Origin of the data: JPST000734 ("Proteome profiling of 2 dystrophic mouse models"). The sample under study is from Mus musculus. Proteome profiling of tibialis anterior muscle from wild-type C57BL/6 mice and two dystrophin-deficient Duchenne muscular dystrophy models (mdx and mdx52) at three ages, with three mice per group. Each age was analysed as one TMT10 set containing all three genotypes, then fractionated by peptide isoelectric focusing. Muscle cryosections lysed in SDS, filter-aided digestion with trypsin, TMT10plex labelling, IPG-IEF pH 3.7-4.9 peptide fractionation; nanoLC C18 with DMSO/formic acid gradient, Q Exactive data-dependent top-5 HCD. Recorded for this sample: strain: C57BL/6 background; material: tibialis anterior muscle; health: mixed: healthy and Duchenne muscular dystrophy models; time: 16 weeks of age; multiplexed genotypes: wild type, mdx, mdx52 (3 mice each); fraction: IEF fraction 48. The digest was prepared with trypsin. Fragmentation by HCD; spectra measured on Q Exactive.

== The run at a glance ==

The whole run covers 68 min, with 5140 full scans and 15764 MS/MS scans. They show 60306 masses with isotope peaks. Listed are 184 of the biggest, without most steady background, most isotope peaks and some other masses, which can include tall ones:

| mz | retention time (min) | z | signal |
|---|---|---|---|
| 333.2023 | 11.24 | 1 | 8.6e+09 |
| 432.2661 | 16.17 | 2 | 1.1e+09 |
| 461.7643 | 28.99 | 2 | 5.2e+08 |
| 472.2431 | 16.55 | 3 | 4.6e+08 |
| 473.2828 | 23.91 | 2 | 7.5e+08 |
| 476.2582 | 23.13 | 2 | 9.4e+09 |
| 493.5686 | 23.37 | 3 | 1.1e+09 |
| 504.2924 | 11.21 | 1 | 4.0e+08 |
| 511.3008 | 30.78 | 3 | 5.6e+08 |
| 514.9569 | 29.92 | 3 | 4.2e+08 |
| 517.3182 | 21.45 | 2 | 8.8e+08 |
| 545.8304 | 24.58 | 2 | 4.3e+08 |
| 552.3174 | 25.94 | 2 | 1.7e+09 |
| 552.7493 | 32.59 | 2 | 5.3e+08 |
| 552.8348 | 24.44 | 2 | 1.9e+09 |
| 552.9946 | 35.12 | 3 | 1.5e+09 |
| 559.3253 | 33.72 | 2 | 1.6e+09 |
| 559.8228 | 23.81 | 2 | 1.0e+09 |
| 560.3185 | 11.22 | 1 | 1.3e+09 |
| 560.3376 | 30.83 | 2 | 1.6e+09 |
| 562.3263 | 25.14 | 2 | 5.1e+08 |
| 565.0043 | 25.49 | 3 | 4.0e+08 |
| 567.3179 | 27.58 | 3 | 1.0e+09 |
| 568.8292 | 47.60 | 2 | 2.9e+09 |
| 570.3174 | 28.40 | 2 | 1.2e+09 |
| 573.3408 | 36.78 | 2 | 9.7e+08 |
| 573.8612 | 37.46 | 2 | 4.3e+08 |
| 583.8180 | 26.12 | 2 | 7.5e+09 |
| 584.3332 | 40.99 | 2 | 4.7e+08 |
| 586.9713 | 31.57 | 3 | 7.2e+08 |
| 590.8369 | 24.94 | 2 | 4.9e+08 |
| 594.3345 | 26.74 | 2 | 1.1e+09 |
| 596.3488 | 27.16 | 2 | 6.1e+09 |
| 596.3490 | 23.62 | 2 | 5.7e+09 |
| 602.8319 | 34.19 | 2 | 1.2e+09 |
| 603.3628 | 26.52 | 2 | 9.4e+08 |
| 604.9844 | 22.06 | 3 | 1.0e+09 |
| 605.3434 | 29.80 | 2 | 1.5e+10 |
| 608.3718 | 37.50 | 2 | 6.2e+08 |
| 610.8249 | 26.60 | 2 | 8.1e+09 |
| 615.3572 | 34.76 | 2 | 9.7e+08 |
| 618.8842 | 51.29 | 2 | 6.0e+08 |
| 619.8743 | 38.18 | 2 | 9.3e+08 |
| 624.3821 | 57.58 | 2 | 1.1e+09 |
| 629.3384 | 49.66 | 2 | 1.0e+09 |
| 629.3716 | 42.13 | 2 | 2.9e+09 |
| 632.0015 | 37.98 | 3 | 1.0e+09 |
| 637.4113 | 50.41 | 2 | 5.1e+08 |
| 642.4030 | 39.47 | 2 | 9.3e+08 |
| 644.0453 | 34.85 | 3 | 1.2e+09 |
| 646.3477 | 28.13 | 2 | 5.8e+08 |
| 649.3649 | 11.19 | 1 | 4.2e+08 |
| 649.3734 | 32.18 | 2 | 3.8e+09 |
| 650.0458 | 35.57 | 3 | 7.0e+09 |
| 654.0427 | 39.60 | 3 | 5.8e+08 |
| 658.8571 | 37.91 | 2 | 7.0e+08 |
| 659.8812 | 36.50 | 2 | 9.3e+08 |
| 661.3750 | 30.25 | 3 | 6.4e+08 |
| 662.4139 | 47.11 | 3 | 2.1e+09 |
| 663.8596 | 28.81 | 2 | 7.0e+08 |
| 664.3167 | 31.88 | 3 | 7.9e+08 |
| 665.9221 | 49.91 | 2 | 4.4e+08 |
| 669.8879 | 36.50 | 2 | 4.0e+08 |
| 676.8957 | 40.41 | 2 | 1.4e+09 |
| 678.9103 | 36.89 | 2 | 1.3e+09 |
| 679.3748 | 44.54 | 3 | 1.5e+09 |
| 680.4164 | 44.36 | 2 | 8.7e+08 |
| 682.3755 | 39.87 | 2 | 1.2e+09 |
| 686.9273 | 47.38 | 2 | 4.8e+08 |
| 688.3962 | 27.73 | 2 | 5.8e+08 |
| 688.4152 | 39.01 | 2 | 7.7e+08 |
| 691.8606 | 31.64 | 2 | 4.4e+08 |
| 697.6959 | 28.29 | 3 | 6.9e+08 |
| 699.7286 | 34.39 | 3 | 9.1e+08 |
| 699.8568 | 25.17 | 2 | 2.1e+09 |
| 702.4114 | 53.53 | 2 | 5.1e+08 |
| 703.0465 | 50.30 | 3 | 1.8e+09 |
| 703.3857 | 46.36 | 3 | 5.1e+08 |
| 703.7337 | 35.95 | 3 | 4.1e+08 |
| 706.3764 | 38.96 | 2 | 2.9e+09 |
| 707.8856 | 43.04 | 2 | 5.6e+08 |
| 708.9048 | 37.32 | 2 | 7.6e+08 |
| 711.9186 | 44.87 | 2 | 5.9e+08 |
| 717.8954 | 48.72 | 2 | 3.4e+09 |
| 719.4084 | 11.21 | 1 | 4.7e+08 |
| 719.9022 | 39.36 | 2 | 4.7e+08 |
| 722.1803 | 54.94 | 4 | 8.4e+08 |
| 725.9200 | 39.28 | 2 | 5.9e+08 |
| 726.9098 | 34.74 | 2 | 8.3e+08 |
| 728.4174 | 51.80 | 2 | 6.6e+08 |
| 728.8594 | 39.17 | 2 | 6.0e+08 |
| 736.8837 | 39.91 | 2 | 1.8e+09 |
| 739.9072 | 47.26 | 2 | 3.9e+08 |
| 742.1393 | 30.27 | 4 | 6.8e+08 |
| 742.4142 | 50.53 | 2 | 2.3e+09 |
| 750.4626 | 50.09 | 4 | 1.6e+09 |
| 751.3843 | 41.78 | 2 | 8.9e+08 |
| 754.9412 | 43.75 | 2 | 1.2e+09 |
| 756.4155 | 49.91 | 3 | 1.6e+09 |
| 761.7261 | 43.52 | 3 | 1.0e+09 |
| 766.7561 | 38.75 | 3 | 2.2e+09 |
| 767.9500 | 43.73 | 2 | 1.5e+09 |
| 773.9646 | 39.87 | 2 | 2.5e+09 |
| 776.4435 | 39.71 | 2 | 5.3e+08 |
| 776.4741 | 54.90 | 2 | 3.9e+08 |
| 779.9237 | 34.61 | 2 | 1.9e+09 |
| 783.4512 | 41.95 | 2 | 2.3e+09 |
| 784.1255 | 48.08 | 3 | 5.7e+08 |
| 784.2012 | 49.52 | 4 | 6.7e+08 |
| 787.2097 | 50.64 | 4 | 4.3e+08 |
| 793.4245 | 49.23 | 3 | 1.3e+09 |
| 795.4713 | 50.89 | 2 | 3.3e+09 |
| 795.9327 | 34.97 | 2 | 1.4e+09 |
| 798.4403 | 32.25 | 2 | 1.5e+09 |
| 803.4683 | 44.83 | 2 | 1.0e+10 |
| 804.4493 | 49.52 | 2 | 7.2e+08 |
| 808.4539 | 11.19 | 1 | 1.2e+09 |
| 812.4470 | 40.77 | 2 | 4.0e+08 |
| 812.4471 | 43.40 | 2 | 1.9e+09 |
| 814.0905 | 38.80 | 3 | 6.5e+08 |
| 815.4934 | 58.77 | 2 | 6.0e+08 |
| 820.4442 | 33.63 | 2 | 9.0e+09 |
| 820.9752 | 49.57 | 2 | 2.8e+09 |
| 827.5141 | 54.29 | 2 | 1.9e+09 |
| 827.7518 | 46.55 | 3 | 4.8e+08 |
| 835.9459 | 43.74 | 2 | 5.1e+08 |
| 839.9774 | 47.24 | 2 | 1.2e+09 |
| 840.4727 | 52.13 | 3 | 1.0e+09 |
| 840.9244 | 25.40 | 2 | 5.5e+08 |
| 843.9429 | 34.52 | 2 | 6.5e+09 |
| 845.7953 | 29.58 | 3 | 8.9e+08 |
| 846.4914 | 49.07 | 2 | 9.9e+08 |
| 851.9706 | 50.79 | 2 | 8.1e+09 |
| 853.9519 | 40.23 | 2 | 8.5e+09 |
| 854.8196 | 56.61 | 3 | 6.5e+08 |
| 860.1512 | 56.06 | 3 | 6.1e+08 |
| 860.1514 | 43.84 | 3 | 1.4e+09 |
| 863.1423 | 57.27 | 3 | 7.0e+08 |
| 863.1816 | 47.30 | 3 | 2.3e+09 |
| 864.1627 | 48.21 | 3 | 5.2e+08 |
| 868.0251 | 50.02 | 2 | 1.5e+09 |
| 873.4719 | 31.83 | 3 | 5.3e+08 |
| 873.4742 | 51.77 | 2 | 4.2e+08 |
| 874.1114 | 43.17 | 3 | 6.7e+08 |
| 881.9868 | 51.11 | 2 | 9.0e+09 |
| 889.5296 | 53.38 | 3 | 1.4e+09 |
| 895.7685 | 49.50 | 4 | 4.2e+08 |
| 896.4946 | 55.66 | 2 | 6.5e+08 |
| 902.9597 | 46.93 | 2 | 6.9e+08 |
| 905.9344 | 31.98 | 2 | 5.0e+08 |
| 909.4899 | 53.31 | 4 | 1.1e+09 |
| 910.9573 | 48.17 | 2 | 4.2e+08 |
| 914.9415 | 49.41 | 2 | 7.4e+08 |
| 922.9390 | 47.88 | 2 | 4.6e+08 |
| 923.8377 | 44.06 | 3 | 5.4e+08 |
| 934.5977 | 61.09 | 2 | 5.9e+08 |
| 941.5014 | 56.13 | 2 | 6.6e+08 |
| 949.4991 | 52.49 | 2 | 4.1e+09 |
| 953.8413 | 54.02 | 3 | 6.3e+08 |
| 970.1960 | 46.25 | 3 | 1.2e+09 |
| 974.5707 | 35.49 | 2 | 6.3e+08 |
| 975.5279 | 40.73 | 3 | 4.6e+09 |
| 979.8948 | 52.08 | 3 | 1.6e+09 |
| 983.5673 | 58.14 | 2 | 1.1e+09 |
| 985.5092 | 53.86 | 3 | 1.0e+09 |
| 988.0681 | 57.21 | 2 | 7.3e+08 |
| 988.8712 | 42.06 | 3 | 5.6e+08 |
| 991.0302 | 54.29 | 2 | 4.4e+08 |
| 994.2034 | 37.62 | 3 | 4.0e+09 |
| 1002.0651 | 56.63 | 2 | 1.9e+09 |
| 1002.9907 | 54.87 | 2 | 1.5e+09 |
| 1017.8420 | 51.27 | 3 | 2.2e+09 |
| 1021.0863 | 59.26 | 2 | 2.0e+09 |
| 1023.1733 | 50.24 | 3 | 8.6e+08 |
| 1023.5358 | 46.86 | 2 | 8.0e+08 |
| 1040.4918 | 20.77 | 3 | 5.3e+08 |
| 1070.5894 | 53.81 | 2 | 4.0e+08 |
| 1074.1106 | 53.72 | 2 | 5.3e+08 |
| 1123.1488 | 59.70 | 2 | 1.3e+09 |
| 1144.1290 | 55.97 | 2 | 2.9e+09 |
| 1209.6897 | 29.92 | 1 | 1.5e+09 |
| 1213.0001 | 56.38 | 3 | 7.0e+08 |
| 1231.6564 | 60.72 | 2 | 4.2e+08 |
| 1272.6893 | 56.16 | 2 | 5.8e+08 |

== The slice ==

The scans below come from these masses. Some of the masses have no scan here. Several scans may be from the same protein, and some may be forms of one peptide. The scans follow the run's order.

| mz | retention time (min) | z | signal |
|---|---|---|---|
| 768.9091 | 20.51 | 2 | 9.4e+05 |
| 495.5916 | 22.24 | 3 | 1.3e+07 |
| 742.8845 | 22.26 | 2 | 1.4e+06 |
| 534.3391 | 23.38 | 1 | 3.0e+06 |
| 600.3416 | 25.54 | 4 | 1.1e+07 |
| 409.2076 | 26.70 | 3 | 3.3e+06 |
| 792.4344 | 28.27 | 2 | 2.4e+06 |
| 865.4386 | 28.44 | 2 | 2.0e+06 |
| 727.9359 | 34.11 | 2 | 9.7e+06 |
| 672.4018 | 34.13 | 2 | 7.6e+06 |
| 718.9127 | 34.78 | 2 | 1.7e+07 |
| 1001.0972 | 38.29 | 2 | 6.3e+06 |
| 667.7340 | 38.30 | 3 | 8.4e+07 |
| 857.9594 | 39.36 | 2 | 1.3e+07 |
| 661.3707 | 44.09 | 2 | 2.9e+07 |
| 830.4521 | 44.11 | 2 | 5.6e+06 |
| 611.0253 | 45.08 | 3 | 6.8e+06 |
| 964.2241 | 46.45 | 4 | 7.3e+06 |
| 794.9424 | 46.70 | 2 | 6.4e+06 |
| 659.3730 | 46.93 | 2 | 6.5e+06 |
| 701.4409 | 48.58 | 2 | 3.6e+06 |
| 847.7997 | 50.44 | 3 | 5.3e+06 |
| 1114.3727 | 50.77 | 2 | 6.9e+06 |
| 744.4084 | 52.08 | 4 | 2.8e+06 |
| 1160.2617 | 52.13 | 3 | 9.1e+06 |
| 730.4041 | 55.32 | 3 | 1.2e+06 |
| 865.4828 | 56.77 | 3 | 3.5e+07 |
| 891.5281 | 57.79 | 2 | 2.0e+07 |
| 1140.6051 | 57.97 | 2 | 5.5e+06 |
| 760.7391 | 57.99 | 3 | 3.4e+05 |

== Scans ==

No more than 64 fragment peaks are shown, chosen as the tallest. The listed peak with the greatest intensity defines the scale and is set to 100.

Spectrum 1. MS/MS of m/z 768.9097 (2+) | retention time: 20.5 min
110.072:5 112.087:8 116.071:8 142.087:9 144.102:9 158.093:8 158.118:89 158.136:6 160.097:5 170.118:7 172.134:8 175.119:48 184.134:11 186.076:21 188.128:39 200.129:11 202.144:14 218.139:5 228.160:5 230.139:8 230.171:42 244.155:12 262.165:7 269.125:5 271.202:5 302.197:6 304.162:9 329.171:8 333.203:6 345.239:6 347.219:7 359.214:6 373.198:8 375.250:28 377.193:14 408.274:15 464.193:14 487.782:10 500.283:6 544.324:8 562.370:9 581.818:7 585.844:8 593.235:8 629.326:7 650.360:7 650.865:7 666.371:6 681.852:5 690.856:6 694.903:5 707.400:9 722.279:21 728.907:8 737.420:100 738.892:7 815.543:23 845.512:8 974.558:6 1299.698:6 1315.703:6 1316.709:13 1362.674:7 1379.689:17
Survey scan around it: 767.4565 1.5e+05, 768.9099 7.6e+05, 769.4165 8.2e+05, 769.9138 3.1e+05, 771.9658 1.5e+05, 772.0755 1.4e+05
Top hit: (+229.16)-LK(+229.16)DEEC(+57.02)ER
P(correct): 99%
Next best: none close
Protein: Guanine nucleotide exchange factor for Rab-3A (Rab3il1, Q8VDV3)
Annotated peaks:
112.087  imm. R-NH3
158.093  y(1)-NH3
175.119  y(1)
230.171  cleaved tag
304.162  y(2)
464.193  y(3)
593.235  y(4)
681.852  b(7)^2
722.279  y(5)
815.543  b(3)

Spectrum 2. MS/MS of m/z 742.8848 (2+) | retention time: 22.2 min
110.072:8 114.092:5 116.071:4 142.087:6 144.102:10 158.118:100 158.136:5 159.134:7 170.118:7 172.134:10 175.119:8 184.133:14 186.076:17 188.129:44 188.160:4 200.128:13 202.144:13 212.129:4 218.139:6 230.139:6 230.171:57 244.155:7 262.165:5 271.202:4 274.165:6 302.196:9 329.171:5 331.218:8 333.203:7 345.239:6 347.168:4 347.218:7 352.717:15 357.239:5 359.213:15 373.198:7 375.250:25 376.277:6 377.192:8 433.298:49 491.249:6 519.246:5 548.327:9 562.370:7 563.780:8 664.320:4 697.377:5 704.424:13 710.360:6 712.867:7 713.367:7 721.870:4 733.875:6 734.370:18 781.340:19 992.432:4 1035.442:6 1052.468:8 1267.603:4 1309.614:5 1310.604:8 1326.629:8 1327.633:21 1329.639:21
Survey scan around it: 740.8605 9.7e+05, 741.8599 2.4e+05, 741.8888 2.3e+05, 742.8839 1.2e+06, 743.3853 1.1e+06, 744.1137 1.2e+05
Top hit: (+229.16)-EC(+57.02)FDRDGK(+229.16)
P(correct): 99%
Next best: none close
Protein: Major vault protein (Mvp, Q9EQK5)
Annotated peaks:
230.171  cleaved tag
331.218  a(1)
352.717  y(4)^2
359.213  b(1)
376.277  y(1)
433.298  y(2)
491.249  a(2)
519.246  b(2)
548.327  y(3)
563.780  y(7)^2
704.424  y(4)
733.875  precursor-H2O^2
734.370  precursor-NH3^2
781.340  b(4)
1035.442  b(6)-NH3
1052.468  b(6)

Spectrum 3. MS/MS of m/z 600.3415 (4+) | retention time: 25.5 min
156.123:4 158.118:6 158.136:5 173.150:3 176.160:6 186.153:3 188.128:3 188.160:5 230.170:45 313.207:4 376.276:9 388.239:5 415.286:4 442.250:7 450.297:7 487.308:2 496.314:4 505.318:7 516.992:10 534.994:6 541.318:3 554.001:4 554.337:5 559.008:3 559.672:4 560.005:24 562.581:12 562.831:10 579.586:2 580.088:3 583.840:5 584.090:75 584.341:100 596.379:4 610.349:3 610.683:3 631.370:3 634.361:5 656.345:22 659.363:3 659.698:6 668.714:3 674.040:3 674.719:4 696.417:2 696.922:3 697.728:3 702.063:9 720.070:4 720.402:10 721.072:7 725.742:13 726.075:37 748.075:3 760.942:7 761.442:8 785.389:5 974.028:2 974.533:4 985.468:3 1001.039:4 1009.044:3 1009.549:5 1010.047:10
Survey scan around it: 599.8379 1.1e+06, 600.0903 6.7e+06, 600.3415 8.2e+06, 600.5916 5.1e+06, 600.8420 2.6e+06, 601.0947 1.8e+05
Top hit: (+229.16)-M(+15.99)EVDEAEK(+229.16)K(+229.16)EEK(+229.16) via the M+1 peak
P(correct): 85%
Next best: none close
Protein: 26S proteasome non-ATPase regulatory subunit 1 (Psmd1, Q3TXS7)
Annotated peaks:
230.170  cleaved tag
376.276  y(1)
442.250  b(2)-CH4SO
450.297  y(5)^3
487.308  y(2)-H2O
496.314  y(4)^2
505.318  y(2)
516.992  y(7)^3
541.318  b(3)-CH4SO
560.005  y(8)^3
584.090  precursor-CH4SO^4
584.341  precursor-CH4SO^4+i
631.370  y(10)^3
634.361  y(3)
656.345  b(4)-CH4SO
785.389  b(5)-CH4SO
985.468  b(7)-CH4SO

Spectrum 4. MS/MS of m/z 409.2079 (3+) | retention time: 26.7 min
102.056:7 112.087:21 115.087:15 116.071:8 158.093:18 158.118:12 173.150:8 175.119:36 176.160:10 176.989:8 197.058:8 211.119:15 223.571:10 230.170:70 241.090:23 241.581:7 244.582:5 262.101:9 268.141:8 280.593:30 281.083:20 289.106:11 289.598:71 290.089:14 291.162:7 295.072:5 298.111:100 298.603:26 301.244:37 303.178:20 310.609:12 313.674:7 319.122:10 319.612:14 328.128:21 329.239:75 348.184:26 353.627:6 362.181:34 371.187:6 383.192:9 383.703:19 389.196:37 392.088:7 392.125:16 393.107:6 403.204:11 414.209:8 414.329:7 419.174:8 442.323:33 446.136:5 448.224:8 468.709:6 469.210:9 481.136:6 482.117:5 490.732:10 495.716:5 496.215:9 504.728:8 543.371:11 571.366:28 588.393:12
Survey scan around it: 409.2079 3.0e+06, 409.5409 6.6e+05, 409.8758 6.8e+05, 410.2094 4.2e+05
Top hit: (+229.16)-VLENAEGAR plus a calcium ion in place of two protons (+37.947 Da), site not determined
P(correct): 90%
Next best: none close
Protein: Stress-70 protein, mitochondrial (Hspa9, P38647)
Annotated peaks:
102.056  imm. E
112.087  imm. R-NH3
158.093  y(1)-NH3
175.119  y(1)
230.170  cleaved tag
262.101  y(5)-H2O^2
301.244  a(1)
303.178  y(3)
319.122  y(6)-H2O^2
319.612  y(6)-NH3^2
328.128  y(6)^2
329.239  b(1)
403.204  precursor-H2O^3
414.329  a(2)
442.323  b(2)
482.117  int(ENAE(+37.95))
543.371  a(3)
571.366  b(3)

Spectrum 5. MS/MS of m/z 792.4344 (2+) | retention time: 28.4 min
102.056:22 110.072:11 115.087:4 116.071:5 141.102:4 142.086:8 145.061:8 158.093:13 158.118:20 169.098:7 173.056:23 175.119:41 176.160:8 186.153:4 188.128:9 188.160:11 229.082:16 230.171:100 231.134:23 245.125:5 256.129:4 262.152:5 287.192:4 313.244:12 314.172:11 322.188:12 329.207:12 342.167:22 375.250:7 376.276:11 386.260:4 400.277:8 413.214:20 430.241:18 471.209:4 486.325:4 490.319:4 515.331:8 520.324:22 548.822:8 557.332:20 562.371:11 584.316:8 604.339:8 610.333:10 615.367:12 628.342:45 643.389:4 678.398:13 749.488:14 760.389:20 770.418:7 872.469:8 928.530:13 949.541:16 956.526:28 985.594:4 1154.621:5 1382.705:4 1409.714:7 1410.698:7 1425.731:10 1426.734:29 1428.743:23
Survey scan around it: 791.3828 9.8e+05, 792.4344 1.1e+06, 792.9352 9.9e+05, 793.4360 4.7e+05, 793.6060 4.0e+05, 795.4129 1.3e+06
Top hit: (+42.01)-GEIEQK(+229.16)PTPASR
P(correct): 99%
Next best: none close
Protein: FERM, ARHGEF and pleckstrin domain-containing protein 1 (Farp1, F8VPU2)
Annotated peaks:
102.056  imm. E
158.093  y(1)-NH3
175.119  y(1)
229.082  b(2)
230.171  cleaved tag
245.125  y(2)-NH3
256.129  int(PAS)
262.152  y(2)
314.172  a(3)
342.167  b(3)
413.214  y(4)-NH3
430.241  y(4)
471.209  b(4)
548.822  y(8)-NH3^2
557.332  y(8)^2
610.333  y(6)-H2O
615.367  int(EQK(+229.16))
628.342  y(6)
678.398  y(10)^2
928.530  a(6)
956.526  b(6)
985.594  y(7)
1154.621  b(8)

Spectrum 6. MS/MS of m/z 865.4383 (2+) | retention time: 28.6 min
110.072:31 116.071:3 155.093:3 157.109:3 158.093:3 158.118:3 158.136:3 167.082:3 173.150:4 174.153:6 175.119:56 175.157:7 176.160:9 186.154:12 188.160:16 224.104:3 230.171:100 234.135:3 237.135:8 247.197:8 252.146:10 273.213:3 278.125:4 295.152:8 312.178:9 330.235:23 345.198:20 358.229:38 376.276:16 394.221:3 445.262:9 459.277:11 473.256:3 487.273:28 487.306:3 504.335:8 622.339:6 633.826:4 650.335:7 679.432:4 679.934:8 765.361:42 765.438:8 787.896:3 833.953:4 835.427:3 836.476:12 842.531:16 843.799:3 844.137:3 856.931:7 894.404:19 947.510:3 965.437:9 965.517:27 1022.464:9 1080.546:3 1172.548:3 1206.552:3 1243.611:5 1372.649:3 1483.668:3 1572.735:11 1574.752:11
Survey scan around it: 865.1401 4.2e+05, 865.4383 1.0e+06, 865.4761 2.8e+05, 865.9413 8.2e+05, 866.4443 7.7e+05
Top hit: (+229.16)-QEYDEAGPSIVHR
P(correct): 99%
Next best: none close
Protein: Actin, alpha skeletal muscle (Acta1, P68134) (or a close relative)
Annotated peaks:
110.072  imm. H
157.109  y(1)-H2O
158.093  y(1)-NH3
175.119  y(1)
230.171  cleaved tag
237.135  int(VH)
295.152  y(2)-NH3
312.178  y(2)
330.235  a(1)
358.229  b(1)
394.221  y(3)-NH3
459.277  a(2)
487.273  b(2)
622.339  a(3)
650.335  b(3)
765.361  b(4)
765.438  y(7)
836.476  y(8)
856.931  precursor-NH3^2
894.404  b(5)
947.510  y(9)-H2O
965.437  b(6)
965.517  y(9)
1022.464  b(7)
1080.546  y(10)
1206.552  b(9)
1243.611  y(11)
1372.649  y(12)

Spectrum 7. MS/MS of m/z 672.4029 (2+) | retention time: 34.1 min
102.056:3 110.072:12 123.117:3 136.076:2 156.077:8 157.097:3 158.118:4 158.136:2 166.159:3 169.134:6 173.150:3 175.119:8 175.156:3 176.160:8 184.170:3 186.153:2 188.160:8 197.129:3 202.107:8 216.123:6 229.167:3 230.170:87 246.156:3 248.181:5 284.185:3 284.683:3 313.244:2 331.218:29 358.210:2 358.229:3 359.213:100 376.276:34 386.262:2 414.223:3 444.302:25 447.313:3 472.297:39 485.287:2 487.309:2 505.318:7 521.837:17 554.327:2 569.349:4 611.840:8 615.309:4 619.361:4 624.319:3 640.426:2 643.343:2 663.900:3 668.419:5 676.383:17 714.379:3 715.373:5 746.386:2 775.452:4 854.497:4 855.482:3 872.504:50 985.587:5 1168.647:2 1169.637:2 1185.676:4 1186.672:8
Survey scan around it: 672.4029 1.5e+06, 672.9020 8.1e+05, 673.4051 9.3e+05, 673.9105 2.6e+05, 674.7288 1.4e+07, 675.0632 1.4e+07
Top hit: (+229.16)-EIPVGNEK(+229.16)
P(correct): 99%
Next best: none close
Protein: Cathepsin K (Ctsk, P55097)
Annotated peaks:
102.056  imm. E
157.097  int(VG)
169.134  int(PV-CO)
197.129  int(PV)
230.170  cleaved tag
331.218  a(1)
359.213  b(1)
376.276  y(1)
444.302  a(2)
472.297  b(2)
487.309  y(2)-H2O
505.318  y(2)
569.349  b(3)
619.361  y(3)
640.426  a(4)
668.419  b(4)
676.383  y(4)
775.452  y(5)
854.497  y(6)-H2O
855.482  y(6)-NH3
872.504  y(6)
985.587  y(7)

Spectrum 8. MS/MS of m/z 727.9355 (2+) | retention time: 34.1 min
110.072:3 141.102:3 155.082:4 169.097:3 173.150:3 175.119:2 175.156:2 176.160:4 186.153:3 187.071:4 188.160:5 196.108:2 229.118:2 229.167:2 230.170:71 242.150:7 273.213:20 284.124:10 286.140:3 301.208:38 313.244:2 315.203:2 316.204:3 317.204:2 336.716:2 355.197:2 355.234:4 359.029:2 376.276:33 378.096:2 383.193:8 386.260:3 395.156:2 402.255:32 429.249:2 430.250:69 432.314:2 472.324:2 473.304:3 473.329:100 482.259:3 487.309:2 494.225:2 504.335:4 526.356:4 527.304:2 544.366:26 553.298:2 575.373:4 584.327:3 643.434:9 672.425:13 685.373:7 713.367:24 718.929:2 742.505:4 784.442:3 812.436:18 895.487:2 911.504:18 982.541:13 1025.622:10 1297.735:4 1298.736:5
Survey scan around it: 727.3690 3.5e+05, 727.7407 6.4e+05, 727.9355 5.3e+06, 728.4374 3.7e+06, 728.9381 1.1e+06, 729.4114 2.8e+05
Top hit: (+229.16)-AEPGEVVAPK(+229.16)
P(correct): 99%
Next best: none close
Protein: Poly [ADP-ribose] polymerase (Parp1, Q921K2)
Annotated peaks:
141.102  int(AP-CO)
155.082  int(PG)
169.097  int(AP)
187.071  int(GE)
229.118  int(EV)
230.170  cleaved tag
273.213  a(1)
284.124  int(EPG)
286.140  int(GEV)
301.208  b(1)
376.276  y(1)
383.193  int(PGEV)
402.255  a(2)
430.250  b(2)
473.329  y(2)
482.259  int(PGEVV)
526.356  y(3)-H2O
527.304  b(3)
544.366  y(3)
553.298  int(PGEVVA)
584.327  b(4)
643.434  y(4)
685.373  a(5)
713.367  b(5)
718.929  precursor-H2O^2
742.505  y(5)
784.442  a(6)
812.436  b(6)
911.504  b(7)
982.541  b(8)
1025.622  y(8)

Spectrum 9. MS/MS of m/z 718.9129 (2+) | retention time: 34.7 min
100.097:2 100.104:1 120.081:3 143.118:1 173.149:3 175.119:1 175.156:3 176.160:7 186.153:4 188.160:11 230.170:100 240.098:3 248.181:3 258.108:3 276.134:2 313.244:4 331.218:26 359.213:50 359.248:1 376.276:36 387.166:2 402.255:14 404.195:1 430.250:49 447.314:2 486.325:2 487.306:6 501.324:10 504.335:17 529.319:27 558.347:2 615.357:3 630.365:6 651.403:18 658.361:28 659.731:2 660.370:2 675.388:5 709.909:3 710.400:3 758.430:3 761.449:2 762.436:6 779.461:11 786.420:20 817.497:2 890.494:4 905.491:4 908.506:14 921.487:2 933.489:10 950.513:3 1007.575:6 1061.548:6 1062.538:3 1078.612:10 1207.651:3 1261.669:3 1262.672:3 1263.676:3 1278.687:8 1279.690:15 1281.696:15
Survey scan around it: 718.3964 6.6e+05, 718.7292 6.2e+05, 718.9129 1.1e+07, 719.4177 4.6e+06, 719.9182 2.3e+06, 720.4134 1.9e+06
Top hit: (+229.16)-EAVEQFQK(+229.16)
P(correct): 99%
Next best: none close
Protein: Apolipoprotein A-IV (Apoa4, P06728)
Annotated peaks:
120.081  imm. F
230.170  cleaved tag
240.098  int(EQ-H2O)
258.108  int(EQ)
276.134  int(QF)
331.218  a(1)
359.213  b(1)
359.248  y(1)-NH3
376.276  y(1)
402.255  a(2)
404.195  int(QFQ)
430.250  b(2)
486.325  y(2)-H2O
487.306  y(2)-NH3
501.324  a(3)
504.335  y(2)
529.319  b(3)
630.365  a(4)
651.403  y(3)
658.361  b(4)
709.909  precursor-H2O^2
710.400  precursor-NH3^2
758.430  a(5)
761.449  y(4)-H2O
762.436  y(4)-NH3
779.461  y(4)
786.420  b(5)
890.494  y(5)-H2O
905.491  a(6)
908.506  y(5)
933.489  b(6)
1007.575  y(6)
1061.548  b(7)
1078.612  y(7)

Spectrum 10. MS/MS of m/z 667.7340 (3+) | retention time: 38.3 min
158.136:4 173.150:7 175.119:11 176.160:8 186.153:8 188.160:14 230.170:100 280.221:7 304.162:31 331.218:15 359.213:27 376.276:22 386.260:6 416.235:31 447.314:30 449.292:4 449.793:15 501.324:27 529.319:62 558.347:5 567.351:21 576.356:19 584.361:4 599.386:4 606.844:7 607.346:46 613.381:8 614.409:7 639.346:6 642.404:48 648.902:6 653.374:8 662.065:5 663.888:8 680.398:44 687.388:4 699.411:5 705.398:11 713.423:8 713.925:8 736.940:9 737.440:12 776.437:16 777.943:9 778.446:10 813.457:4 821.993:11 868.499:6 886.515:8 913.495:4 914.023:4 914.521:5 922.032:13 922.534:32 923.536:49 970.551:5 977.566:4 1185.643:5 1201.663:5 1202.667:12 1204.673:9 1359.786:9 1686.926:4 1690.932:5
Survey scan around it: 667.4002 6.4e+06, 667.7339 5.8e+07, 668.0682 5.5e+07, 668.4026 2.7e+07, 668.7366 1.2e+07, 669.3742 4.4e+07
Top hit: (+229.16)-EGILPEK(+229.16)AEEAK(+229.16)
P(correct): 99%
Next best: none close
Protein: Alpha-endosulfine (Ensa, P60840)
Annotated peaks:
230.170  cleaved tag
331.218  a(1)
359.213  b(1)
376.276  y(1)
416.235  b(2)
447.314  y(2)
501.324  a(3)
529.319  b(3)
558.347  y(3)-H2O
567.351  y(6)^2
576.356  y(3)
584.361  int(PEK(+229.16))
613.381  b(7)^2
614.409  a(4)
642.404  b(4)
648.902  b(8)^2
680.398  y(8)^2
687.388  y(4)-H2O
705.398  y(4)
713.423  b(9)^2
713.925  b(9)^2+i
736.940  y(9)^2
737.440  y(9)^2+i
776.437  y(5)
777.943  b(10)^2
778.446  b(10)^2+i
813.457  b(11)^2
821.993  y(11)^2
868.499  b(6)
1359.786  y(8)

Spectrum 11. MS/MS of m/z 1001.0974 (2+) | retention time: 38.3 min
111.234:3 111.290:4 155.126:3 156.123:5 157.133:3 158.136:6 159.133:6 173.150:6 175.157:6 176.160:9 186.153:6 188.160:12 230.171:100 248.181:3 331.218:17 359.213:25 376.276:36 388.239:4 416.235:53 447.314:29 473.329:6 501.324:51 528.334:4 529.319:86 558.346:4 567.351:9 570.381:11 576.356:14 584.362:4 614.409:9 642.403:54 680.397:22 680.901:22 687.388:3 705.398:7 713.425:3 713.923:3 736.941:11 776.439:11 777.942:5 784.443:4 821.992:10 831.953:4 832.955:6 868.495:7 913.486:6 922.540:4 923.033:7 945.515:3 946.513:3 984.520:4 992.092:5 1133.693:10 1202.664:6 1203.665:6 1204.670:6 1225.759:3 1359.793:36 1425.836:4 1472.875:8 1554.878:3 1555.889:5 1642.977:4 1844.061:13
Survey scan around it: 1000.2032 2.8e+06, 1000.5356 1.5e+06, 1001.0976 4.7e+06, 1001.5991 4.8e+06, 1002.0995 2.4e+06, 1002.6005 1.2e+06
The same neutral mass as scan 10, in a different charge state and at about the same time. Shared peaks include scan 10's y(3), y(4), y(5), y(6)^2, y(8), y(8)^2, y(9)^2 and y(11)^2.
Top hit: (+229.16)-EGILPEK(+229.16)AEEAK(+229.16)
P(correct): 99%
Next best: none close
Protein: Alpha-endosulfine (Ensa, P60840)
Annotated peaks:
230.171  cleaved tag
331.218  a(1)
359.213  b(1)
376.276  y(1)
388.239  a(2)
416.235  b(2)
447.314  y(2)
501.324  a(3)
529.319  b(3)
558.346  y(3)-H2O
567.351  y(6)^2
576.356  y(3)
584.362  int(PEK(+229.16))
614.409  a(4)
642.403  b(4)
680.397  y(8)^2
680.901  y(8)^2+i
687.388  y(4)-H2O
705.398  y(4)
713.425  b(9)^2
713.923  b(9)^2+i
736.941  y(9)^2
776.439  y(5)
777.942  b(10)^2
784.443  int(PEK(+229.16)AE)
821.992  y(11)^2
868.495  b(6)
913.486  int(PEK(+229.16)AEE)
992.092  precursor-H2O^2
1133.693  y(6)
1225.759  b(7)
1359.793  y(8)
1425.836  b(9)
1472.875  y(9)
1554.878  b(10)
1555.889  b(10)+i
1642.977  y(11)

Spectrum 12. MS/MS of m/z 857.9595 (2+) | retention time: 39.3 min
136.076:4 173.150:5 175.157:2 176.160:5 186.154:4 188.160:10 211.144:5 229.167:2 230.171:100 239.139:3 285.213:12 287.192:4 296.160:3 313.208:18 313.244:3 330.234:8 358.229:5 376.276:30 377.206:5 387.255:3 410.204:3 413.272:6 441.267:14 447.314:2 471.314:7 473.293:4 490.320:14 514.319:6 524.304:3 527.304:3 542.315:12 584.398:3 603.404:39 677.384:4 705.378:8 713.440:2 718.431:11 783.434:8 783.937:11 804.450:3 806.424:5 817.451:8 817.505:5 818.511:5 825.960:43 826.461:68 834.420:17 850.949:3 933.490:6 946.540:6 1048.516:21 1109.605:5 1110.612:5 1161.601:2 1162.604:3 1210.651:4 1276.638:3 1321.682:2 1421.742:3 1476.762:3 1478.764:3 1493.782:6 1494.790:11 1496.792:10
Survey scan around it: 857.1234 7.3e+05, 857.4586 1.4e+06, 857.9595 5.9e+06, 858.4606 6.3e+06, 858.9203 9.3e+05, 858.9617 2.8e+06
Top hit: (+229.16)-M(+15.99)QTYEVDLNK(+229.16)
P(correct): 99%
Next best: none close
Protein: Succinate dehydrogenase [ubiquinone] iron-sulfur subunit, mitochondrial (Sdhb, Q9CQA3)
Annotated peaks:
136.076  imm. Y
230.171  cleaved tag
376.276  y(1)
377.206  b(1)
441.267  b(2)-CH4SO
473.293  y(2)-NH3
490.320  y(2)
542.315  b(3)-CH4SO
603.404  y(3)
705.378  b(4)-CH4SO
718.431  y(4)
817.505  y(5)
818.511  y(5)+i
825.960  precursor-CH4SO^2
826.461  precursor-CH4SO^2+i
834.420  b(5)-CH4SO
933.490  b(6)-CH4SO
946.540  y(6)
1048.516  b(7)-CH4SO
1109.605  y(7)
1110.612  y(7)+i
1161.601  b(8)-CH4SO
1162.604  b(8)-CH4SO+i
1210.651  y(8)
1321.682  y(9)-NH3

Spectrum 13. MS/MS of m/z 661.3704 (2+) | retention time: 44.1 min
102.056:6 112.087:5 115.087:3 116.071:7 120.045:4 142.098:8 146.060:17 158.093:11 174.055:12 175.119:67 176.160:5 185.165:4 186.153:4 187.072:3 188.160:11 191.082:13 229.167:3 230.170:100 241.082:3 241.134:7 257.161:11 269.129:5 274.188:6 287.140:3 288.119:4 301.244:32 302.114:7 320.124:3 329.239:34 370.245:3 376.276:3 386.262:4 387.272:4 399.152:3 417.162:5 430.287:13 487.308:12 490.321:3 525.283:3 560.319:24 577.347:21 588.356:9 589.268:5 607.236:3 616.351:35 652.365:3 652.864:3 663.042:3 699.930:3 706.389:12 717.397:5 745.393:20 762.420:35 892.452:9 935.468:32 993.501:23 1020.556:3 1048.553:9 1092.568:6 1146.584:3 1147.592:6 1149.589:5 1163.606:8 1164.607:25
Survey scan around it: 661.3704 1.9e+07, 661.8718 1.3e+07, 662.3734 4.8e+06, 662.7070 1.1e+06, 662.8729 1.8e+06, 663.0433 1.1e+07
Top hit: (+229.16)-VTGEEW(+3.99)LVR
P(correct): 90%
Next best: none close
Protein: Major vault protein (Mvp, Q9EQK5)
Annotated peaks:
102.056  imm. E
112.087  imm. R-NH3
158.093  y(1)-NH3
175.119  y(1)
187.072  int(GE)
230.170  cleaved tag
257.161  y(2)-NH3
274.188  y(2)
288.119  int(TGE)
301.244  a(1)
302.114  int(EW(+3.99)-H2O)
320.124  int(EW(+3.99))
329.239  b(1)
370.245  y(3)-NH3
387.272  y(3)
417.162  int(TGEE)
430.287  b(2)
487.308  b(3)
560.319  y(4)-NH3
577.347  y(4)
588.356  a(4)
616.351  b(4)
652.365  precursor-H2O^2
652.864  precursor-H2O^2+i
706.389  y(5)
717.397  a(5)
745.393  b(5)
892.452  y(7)
935.468  b(6)
993.501  y(8)
1020.556  a(7)
1048.553  b(7)

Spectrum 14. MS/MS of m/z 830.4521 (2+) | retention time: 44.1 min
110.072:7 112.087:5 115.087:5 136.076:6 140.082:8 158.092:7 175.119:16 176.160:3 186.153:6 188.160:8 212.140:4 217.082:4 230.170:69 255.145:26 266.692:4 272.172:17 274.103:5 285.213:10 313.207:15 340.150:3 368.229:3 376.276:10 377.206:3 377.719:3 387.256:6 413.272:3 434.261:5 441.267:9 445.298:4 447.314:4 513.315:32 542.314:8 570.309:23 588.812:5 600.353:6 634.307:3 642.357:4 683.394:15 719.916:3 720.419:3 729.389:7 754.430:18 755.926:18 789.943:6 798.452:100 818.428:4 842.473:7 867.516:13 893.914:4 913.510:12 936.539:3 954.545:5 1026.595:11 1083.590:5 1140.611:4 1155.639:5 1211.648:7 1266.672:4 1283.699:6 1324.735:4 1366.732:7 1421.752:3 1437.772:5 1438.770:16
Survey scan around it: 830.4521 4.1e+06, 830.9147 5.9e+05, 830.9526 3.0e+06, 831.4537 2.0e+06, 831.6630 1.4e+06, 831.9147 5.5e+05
Top hit: (+229.16)-M(+15.99)QELALSEGALPR
P(correct): 99%
Next best: none close
Protein: DnaJ heat shock protein family (Hsp40) member C13 (Dnajc13, D4AFX7)
Annotated peaks:
112.087  imm. R-NH3
158.092  y(1)-NH3
175.119  y(1)
230.170  cleaved tag
255.145  y(2)-NH3
272.172  y(2)
274.103  int(SEG)
368.229  y(3)-NH3
377.206  b(1)
441.267  b(2)-CH4SO
513.315  y(5)
570.309  b(3)-CH4SO
634.307  b(3)
642.357  y(6)
683.394  b(4)-CH4SO
729.389  y(7)
754.430  b(5)-CH4SO
798.452  precursor-CH4SO^2
818.428  b(5)
842.473  y(8)
867.516  b(6)-CH4SO
913.510  y(9)
954.545  b(7)-CH4SO
1026.595  y(10)
1083.590  b(8)-CH4SO
1140.611  b(9)-CH4SO
1155.639  y(11)
1211.648  b(10)-CH4SO
1266.672  y(12)-NH3
1283.699  y(12)
1324.735  b(11)-CH4SO

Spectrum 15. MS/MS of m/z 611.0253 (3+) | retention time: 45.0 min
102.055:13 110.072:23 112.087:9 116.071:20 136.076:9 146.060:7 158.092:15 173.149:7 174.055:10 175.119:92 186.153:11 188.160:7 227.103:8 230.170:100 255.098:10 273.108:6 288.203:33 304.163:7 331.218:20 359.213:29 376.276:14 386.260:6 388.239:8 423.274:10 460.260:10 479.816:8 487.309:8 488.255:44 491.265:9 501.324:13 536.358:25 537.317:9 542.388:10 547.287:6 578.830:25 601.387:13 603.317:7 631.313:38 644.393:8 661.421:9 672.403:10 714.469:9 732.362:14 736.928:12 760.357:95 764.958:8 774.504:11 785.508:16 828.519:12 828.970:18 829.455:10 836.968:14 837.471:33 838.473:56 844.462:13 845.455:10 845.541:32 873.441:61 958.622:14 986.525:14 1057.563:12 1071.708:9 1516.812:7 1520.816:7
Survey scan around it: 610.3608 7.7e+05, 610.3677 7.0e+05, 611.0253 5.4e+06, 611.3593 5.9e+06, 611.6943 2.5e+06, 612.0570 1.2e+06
Top hit: unassigned

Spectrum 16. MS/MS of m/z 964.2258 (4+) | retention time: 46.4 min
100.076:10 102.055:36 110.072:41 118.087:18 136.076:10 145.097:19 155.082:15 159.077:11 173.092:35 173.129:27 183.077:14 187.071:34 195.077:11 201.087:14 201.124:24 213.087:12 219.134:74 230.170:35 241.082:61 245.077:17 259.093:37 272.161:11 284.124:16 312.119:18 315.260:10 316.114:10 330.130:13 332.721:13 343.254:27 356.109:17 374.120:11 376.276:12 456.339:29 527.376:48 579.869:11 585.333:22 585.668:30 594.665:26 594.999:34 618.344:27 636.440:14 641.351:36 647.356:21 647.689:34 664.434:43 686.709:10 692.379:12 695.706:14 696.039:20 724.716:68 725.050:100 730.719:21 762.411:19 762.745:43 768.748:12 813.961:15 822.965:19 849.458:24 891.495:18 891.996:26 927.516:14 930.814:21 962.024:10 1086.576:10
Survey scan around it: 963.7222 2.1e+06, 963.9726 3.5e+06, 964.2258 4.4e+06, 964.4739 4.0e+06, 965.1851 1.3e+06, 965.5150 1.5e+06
Top hit: (+229.16)-LLAHPLQRPC(+57.02)QTHASYSLLEEDEEAGEEEATV via the M+2 peak
P(correct): 90%
Next best: none close
Protein: BRISC and BRCA1-A complex member 1 (Babam1, Q3UI43)
Annotated peaks:
100.076  y(1)-H2O
102.055  imm. E
110.072  imm. H
118.087  y(1)
136.076  imm. Y
201.124  y(2)-H2O
219.134  y(2)
230.170  cleaved tag
272.161  y(3)-H2O
312.119  int(EEA-H2O)
315.260  a(1)
316.114  int(GEE)
330.130  int(EEA)
332.721  b(4)^2
343.254  b(1)
356.109  int(EED-H2O)
374.120  int(EED)
456.339  b(2)
527.376  b(3)
579.869  b(8)^2
594.665  b(13)^3
594.999  b(13)^3+i
618.344  b(14)^3
636.440  a(4)
647.356  b(15)^3
647.689  b(15)^3+i
664.434  b(4)
730.719  b(17)^3
813.961  b(12)-H2O^2
822.965  b(12)^2
891.495  b(13)^2
891.996  b(13)^2+i
962.024  b(15)-NH3^2
1086.576  b(17)-H2O^2

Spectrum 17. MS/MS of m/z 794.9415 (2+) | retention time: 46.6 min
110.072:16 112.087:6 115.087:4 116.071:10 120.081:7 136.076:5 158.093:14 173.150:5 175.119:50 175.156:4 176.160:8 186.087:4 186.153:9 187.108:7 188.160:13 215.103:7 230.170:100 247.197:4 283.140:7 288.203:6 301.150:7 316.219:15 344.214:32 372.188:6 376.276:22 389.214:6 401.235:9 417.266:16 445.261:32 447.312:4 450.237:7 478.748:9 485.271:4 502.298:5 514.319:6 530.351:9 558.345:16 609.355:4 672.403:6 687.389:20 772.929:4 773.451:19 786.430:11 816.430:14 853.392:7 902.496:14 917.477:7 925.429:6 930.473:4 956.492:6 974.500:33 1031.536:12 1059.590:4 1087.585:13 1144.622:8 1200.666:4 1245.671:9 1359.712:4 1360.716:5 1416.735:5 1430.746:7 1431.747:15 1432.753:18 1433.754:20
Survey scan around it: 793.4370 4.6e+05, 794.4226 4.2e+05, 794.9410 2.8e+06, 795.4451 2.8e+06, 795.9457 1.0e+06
Top hit: (+229.16)-NTIEETGILAE(+14.02)R
P(correct): 90%
Next best: none close
Protein: Laminin subunit gamma-1 (Lamc1, P02468)
Annotated peaks:
112.087  imm. R-NH3
158.093  y(1)-NH3
175.119  y(1)
187.108  int(AE(+14.02)-CO)
215.103  int(AE(+14.02))
230.170  cleaved tag
301.150  y(2)-NH3
316.219  a(1)
344.214  b(1)
372.188  y(3)-NH3
389.214  y(3)
417.266  a(2)
445.261  b(2)
485.271  y(4)-NH3
502.298  y(4)
530.351  a(3)
558.345  b(3)
672.403  y(6)
687.389  b(4)
773.451  y(7)
786.430  precursor-NH3^2
816.430  b(5)
902.496  y(8)
917.477  b(6)
956.492  b(7)-H2O
974.500  b(7)
1031.536  y(9)
1059.590  a(8)
1087.585  b(8)
1144.622  y(10)
1200.666  b(9)
1245.671  y(11)

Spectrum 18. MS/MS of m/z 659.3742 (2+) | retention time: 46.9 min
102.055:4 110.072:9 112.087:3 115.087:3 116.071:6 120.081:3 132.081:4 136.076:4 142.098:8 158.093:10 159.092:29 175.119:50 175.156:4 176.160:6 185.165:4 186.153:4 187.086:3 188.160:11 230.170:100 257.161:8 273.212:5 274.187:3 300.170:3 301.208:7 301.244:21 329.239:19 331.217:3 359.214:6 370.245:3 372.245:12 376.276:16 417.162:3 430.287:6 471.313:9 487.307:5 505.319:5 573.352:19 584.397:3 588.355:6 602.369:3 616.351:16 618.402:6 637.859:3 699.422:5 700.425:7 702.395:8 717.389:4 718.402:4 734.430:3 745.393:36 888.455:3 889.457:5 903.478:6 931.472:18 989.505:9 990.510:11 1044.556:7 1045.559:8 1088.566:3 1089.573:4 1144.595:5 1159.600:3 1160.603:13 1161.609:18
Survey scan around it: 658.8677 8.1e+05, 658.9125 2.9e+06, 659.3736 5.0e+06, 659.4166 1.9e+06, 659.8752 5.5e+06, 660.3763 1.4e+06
Against scan 13, this peptide measures about 3.99 Da lighter. Recurring here: scan 13's b(1), b(2), b(3), b(4), b(5), y(1) and y(2). Shifted by that mass: that scan's b(6) to 931.472, b(7) to 1044.556, y(4) to 573.352, y(5) to 702.395, y(7) to 888.455.
Top hit: (+229.16)-VTGEEWLVR
P(correct): 99%
Next best: none close
Protein: Major vault protein (Mvp, Q9EQK5)
Annotated peaks:
102.055  imm. E
112.087  imm. R-NH3
158.093  y(1)-NH3
159.092  imm. W
175.119  y(1)
230.170  cleaved tag
257.161  y(2)-NH3
274.187  y(2)
300.170  int(WL)
301.244  a(1)
329.239  b(1)
370.245  y(3)-NH3
417.162  int(TGEE)
430.287  b(2)
487.307  b(3)
573.352  y(4)
588.355  a(4)
616.351  b(4)
702.395  y(5)
745.393  b(5)
888.455  y(7)
903.478  a(6)
931.472  b(6)
989.505  y(8)
1044.556  b(7)
1045.559  b(7)+i
Probably co-isolated: (+229.16)-AAVLDLEK(+229.16) (2+), giving b(2) 372.245, y(1) 376.276, b(3) 471.313, y(2) 505.319, b(4) 584.397, y(3) 618.402, b(5) 699.422

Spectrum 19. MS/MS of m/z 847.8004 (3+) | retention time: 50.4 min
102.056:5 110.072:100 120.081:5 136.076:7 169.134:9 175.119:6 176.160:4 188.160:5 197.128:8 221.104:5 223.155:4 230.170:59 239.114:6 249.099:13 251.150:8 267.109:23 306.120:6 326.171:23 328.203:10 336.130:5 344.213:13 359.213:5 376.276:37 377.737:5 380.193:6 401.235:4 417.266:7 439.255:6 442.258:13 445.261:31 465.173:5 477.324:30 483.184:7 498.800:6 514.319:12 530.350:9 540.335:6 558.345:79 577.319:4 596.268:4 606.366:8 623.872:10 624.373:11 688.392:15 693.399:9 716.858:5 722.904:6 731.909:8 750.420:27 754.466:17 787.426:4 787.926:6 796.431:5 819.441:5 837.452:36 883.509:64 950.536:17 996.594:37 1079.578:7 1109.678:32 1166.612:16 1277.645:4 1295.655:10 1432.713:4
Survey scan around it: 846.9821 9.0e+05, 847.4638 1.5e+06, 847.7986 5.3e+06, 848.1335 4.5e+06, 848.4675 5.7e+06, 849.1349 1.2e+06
Top hit: (+229.16)-NTLPVELLHESELSGSETK(+229.16)
P(correct): 99%
Next best: none close
Protein: Reticulon-3 (Rtn3, Q9ES97)
Annotated peaks:
102.056  imm. E
110.072  imm. H
169.134  int(PV-CO)
197.128  int(PV)
223.155  int(LH-CO)
230.170  cleaved tag
239.114  int(HE-CO)
249.099  int(HE-H2O)
251.150  int(LH)
267.109  int(HE)
326.171  int(PVE)
344.213  b(1)
376.276  y(1)
380.193  int(LHE)
417.266  a(2)
439.255  int(LPVE)
445.261  b(2)
477.324  y(2)
483.184  int(HESE)
530.350  a(3)
540.335  b(3)-H2O
558.345  b(3)
606.366  y(3)
623.872  b(9)^2
624.373  b(9)^2+i
688.392  b(10)^2
693.399  y(4)
716.858  y(11)^2
722.904  b(11)-H2O^2
731.909  b(11)^2
750.420  y(5)
754.466  b(5)
787.426  b(12)-H2O^2
787.926  b(12)-H2O^2+i
796.431  b(12)^2
819.441  y(6)-H2O
837.452  y(6)
883.509  b(6)
950.536  y(7)
996.594  b(7)
1079.578  y(8)
1109.678  b(8)
1166.612  y(9)
1277.645  y(10)-H2O
1295.655  y(10)
1432.713  y(11)

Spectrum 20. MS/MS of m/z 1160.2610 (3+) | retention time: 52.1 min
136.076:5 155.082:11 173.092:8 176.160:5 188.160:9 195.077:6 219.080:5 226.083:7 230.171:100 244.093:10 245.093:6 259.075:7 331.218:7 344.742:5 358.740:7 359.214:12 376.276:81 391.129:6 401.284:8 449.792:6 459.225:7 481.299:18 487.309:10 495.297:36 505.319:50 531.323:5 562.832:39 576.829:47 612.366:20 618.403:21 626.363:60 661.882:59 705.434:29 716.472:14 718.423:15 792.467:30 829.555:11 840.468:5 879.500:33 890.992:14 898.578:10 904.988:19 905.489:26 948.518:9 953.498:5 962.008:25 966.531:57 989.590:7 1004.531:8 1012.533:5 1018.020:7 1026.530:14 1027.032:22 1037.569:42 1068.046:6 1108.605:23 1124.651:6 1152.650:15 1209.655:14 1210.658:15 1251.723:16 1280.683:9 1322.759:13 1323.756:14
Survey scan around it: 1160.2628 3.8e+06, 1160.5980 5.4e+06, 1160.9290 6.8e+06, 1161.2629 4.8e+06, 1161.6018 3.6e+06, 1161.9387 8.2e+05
Top hit: (+229.16)-EK(+229.16)LC(+57.02)YVALD(-18.01)FENEM(+15.99)ATAASSSSLEK(+229.16)
P(correct): 85%
Next best: none close
Protein: Actin, alpha skeletal muscle (Acta1, P68134) (or a close relative)
Annotated peaks:
136.076  imm. Y
155.082  int(AT-H2O)
173.092  int(AT)
219.080  int(M(+15.99)A)
226.083  int(EN-H2O)
230.171  cleaved tag
244.093  int(EN)
245.093  int(D(-18.01)F)
331.218  a(1)
358.740  b(2)^2
359.214  b(1)
376.276  y(1)
391.129  int(NEM(+15.99))
487.309  y(2)-H2O
495.297  b(4)^2
505.319  y(2)
576.829  b(5)^2
618.403  y(3)
626.363  b(6)^2
661.882  b(7)^2
705.434  y(4)
716.472  b(2)
718.423  b(8)^2
792.467  y(5)
829.555  b(3)
840.468  b(10)^2
879.500  y(6)
904.988  b(11)^2
905.489  b(11)^2+i
948.518  y(7)-H2O
953.498  b(12)-NH3^2
962.008  b(12)^2
966.531  y(7)
989.590  b(4)
1018.020  b(13)-NH3^2
1026.530  b(13)^2
1027.032  b(13)^2+i
1037.569  y(8)
1108.605  y(9)
1124.651  a(5)
1152.650  b(5)
1209.655  y(10)
1210.658  y(10)+i
1251.723  b(6)
1280.683  y(11)
1322.759  b(7)
1323.756  b(7)+i

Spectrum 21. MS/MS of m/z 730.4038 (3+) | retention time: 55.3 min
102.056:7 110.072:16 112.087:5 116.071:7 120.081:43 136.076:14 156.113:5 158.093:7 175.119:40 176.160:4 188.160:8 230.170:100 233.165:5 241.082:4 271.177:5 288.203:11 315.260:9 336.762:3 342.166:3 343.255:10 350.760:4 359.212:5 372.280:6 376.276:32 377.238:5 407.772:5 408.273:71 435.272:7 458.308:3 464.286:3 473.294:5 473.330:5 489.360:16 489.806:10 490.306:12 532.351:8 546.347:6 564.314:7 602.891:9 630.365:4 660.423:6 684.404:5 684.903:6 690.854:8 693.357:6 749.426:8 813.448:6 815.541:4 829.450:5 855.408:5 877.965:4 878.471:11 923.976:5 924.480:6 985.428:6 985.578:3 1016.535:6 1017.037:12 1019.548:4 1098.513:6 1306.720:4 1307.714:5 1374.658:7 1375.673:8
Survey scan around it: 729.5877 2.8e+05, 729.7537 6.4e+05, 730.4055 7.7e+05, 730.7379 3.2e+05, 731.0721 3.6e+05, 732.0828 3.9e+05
Top hit: (+229.16)-IK(+229.16)DYLLM(+31.99)EEEFIR
P(correct): 90%
Next best: none close
Protein: 26S proteasome regulatory subunit 4 (Psmc1, P62192)
Annotated peaks:
102.056  imm. E
112.087  imm. R-NH3
120.081  imm. F
136.076  imm. Y
158.093  y(1)-NH3
175.119  y(1)
230.170  cleaved tag
271.177  y(2)-NH3
288.203  y(2)
315.260  a(1)
343.255  b(1)
350.760  b(2)^2
408.273  b(3)^2
435.272  y(3)
473.294  int(K(+229.16)D)
489.806  b(4)^2
546.347  b(5)^2
564.314  y(4)
602.891  b(6)^2
684.404  b(7)^2
684.903  b(7)^2+i
693.357  y(5)
813.448  b(9)^2
815.541  b(3)
877.965  b(10)^2
923.976  y(12)^2
924.480  y(12)^2+i
985.428  y(7)
1098.513  y(8)
1374.658  y(10)
1375.673  y(10)+i

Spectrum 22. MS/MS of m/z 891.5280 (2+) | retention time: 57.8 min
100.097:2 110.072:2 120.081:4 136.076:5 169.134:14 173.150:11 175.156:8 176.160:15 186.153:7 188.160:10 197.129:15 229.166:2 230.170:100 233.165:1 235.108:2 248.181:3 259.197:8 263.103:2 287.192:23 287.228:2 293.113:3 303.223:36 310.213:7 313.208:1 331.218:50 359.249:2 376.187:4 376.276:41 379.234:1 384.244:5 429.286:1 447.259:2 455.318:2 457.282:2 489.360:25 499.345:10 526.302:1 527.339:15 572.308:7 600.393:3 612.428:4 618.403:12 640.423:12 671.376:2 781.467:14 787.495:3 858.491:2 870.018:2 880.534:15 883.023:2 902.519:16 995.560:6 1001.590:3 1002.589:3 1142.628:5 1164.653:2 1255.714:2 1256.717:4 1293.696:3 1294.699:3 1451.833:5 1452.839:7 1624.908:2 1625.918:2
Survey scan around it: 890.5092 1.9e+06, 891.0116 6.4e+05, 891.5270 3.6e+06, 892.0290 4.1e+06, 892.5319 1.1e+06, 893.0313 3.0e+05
Top hit: (+229.16)-TPVLFDVYEIK(+229.16)
P(correct): 99%
Next best: none close
Protein: Annexin A11 (Anxa11, P97384)
Annotated peaks:
120.081  imm. F
136.076  imm. Y
169.134  int(PV-CO)
197.129  int(PV)
230.170  cleaved tag
235.108  int(FD-CO)
263.103  int(FD)
293.113  int(YE)
303.223  a(1)
310.213  int(PVL)
331.218  b(1)
359.249  y(1)-NH3
376.187  int(LFD)
376.276  y(1)
457.282  int(PVLF)
489.360  y(2)
499.345  a(3)
527.339  b(3)
572.308  int(PVLFD)
600.393  y(3)-H2O
612.428  a(4)
618.403  y(3)
640.423  b(4)
671.376  int(PVLFDV)
781.467  y(4)
787.495  b(5)
880.534  y(5)
902.519  b(6)
995.560  y(6)
1001.590  b(7)
1002.589  b(7)+i
1142.628  y(7)
1164.653  b(8)
1255.714  y(8)
1293.696  b(9)
1294.699  b(9)+i
1451.833  y(10)
1452.839  y(10)+i

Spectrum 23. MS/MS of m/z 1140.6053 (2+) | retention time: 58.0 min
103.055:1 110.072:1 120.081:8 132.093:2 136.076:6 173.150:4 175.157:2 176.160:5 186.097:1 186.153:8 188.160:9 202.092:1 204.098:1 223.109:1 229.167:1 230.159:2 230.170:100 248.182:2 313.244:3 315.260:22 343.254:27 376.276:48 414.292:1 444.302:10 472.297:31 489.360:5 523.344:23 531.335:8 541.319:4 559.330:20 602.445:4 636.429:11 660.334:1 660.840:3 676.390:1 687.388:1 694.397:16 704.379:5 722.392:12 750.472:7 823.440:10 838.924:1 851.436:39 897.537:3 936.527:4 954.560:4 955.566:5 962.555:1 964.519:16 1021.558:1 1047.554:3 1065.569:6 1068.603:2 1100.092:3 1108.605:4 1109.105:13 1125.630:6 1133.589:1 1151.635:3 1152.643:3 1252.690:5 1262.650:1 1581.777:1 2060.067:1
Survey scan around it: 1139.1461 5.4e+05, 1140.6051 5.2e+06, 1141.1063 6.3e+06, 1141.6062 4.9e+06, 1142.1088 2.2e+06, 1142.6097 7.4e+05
Top hit: (+229.16)-LESYEITM(+15.99)NGFNLFK(+229.16)
P(correct): 99%
Next best: none close
Protein: Ubiquitin carboxyl-terminal hydrolase 24 (Usp24, B1AY13)
Annotated peaks:
120.081  imm. F
136.076  imm. Y
230.170  cleaved tag
315.260  a(1)
343.254  b(1)
376.276  y(1)
444.302  a(2)
472.297  b(2)
523.344  y(2)
531.335  a(3)
541.319  b(3)-H2O
559.330  b(3)
636.429  y(3)
694.397  a(4)
704.379  b(4)-H2O
722.392  b(4)
750.472  y(4)
823.440  a(5)
851.436  b(5)
897.537  y(5)
936.527  a(6)
954.560  y(6)
964.519  b(6)
1047.554  b(7)-H2O
1065.569  b(7)
1068.603  y(7)
1108.605  precursor-CH4SO^2
1151.635  y(8)-CH4SO
1152.643  y(8)-CH4SO+i
1252.690  y(9)-CH4SO
1262.650  b(9)-CH4SO

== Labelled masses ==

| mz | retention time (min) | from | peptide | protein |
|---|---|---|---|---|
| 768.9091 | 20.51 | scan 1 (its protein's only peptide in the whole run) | (+229.16)-LK(+229.16)DEEC(+57.02)ER | Rab3il1 (rests on one peptide) |
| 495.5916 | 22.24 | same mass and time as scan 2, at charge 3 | (+229.16)-EC(+57.02)FDRDGK(+229.16) | Mvp |
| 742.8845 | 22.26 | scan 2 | (+229.16)-EC(+57.02)FDRDGK(+229.16) | Mvp |
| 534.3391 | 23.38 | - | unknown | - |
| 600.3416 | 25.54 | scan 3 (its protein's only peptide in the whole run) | (+229.16)-M(+15.99)EVDEAEK(+229.16)K(+229.16)EEK(+229.16) via the M+1 peak | Psmd1 (rests on one peptide) |
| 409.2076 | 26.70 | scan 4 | (+229.16)-VLENAEGAR and a calcium ion in place of two protons (+37.947 Da), position not fixed by the fragments | Hspa9 |
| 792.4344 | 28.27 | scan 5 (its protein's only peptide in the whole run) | (+42.01)-GEIEQK(+229.16)PTPASR | Farp1 (rests on one peptide) |
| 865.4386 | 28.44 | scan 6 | (+229.16)-QEYDEAGPSIVHR | Acta1 (or a close relative) |
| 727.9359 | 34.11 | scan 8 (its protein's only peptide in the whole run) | (+229.16)-AEPGEVVAPK(+229.16) | Parp1 (rests on one peptide) |
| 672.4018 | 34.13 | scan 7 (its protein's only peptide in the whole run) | (+229.16)-EIPVGNEK(+229.16) | Ctsk (rests on one peptide) |
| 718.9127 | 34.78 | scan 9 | (+229.16)-EAVEQFQK(+229.16) | Apoa4 |
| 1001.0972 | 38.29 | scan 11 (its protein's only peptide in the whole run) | (+229.16)-EGILPEK(+229.16)AEEAK(+229.16) | Ensa (rests on one peptide) |
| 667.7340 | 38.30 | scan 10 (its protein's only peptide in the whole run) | (+229.16)-EGILPEK(+229.16)AEEAK(+229.16) | Ensa (rests on one peptide) |
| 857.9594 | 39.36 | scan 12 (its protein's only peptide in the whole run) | (+229.16)-M(+15.99)QTYEVDLNK(+229.16) | Sdhb (rests on one peptide) |
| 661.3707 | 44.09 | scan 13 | (+229.16)-VTGEEW(+3.99)LVR | Mvp |
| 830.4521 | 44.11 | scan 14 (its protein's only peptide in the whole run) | (+229.16)-M(+15.99)QELALSEGALPR | Dnajc13 (rests on one peptide) |
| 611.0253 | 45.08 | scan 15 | unknown | - |
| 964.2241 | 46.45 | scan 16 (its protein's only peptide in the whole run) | (+229.16)-LLAHPLQRPC(+57.02)QTHASYSLLEEDEEAGEEEATV via the M+2 peak | Babam1 (rests on one peptide) |
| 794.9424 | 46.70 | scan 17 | (+229.16)-NTIEETGILAE(+14.02)R | Lamc1 |
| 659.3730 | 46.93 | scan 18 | (+229.16)-VTGEEWLVR | Mvp |
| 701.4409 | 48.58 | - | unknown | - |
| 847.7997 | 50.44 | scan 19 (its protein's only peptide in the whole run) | (+229.16)-NTLPVELLHESELSGSETK(+229.16) | Rtn3 (rests on one peptide) |
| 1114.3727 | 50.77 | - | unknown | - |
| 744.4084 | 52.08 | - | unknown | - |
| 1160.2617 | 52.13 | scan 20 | (+229.16)-EK(+229.16)LC(+57.02)YVALD(-18.01)FENEM(+15.99)ATAASSSSLEK(+229.16) | Acta1 (or a close relative) |
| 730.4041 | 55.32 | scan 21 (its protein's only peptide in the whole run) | (+229.16)-IK(+229.16)DYLLM(+31.99)EEEFIR | Psmc1 (rests on one peptide) |
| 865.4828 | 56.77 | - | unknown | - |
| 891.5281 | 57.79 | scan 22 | (+229.16)-TPVLFDVYEIK(+229.16) | Anxa11 |
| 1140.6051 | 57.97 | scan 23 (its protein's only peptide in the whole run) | (+229.16)-LESYEITM(+15.99)NGFNLFK(+229.16) | Usp24 (rests on one peptide) |
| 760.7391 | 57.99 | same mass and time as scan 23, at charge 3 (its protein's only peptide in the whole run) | (+229.16)-LESYEITM(+15.99)NGFNLFK(+229.16) | Usp24 (rests on one peptide) |

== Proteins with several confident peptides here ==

- Scans 2, 13 and 18: 2 peptides of Major vault protein (Mvp, Q9EQK5). These scans cover residues 181-188 and 191-199 of its 861 residues.
- Scans 6 and 20: 2 peptides of Actin, alpha skeletal muscle (Acta1, P68134). These scans cover residues 216-240 and 362-374 of its 377 residues. Each could also come from a close relative.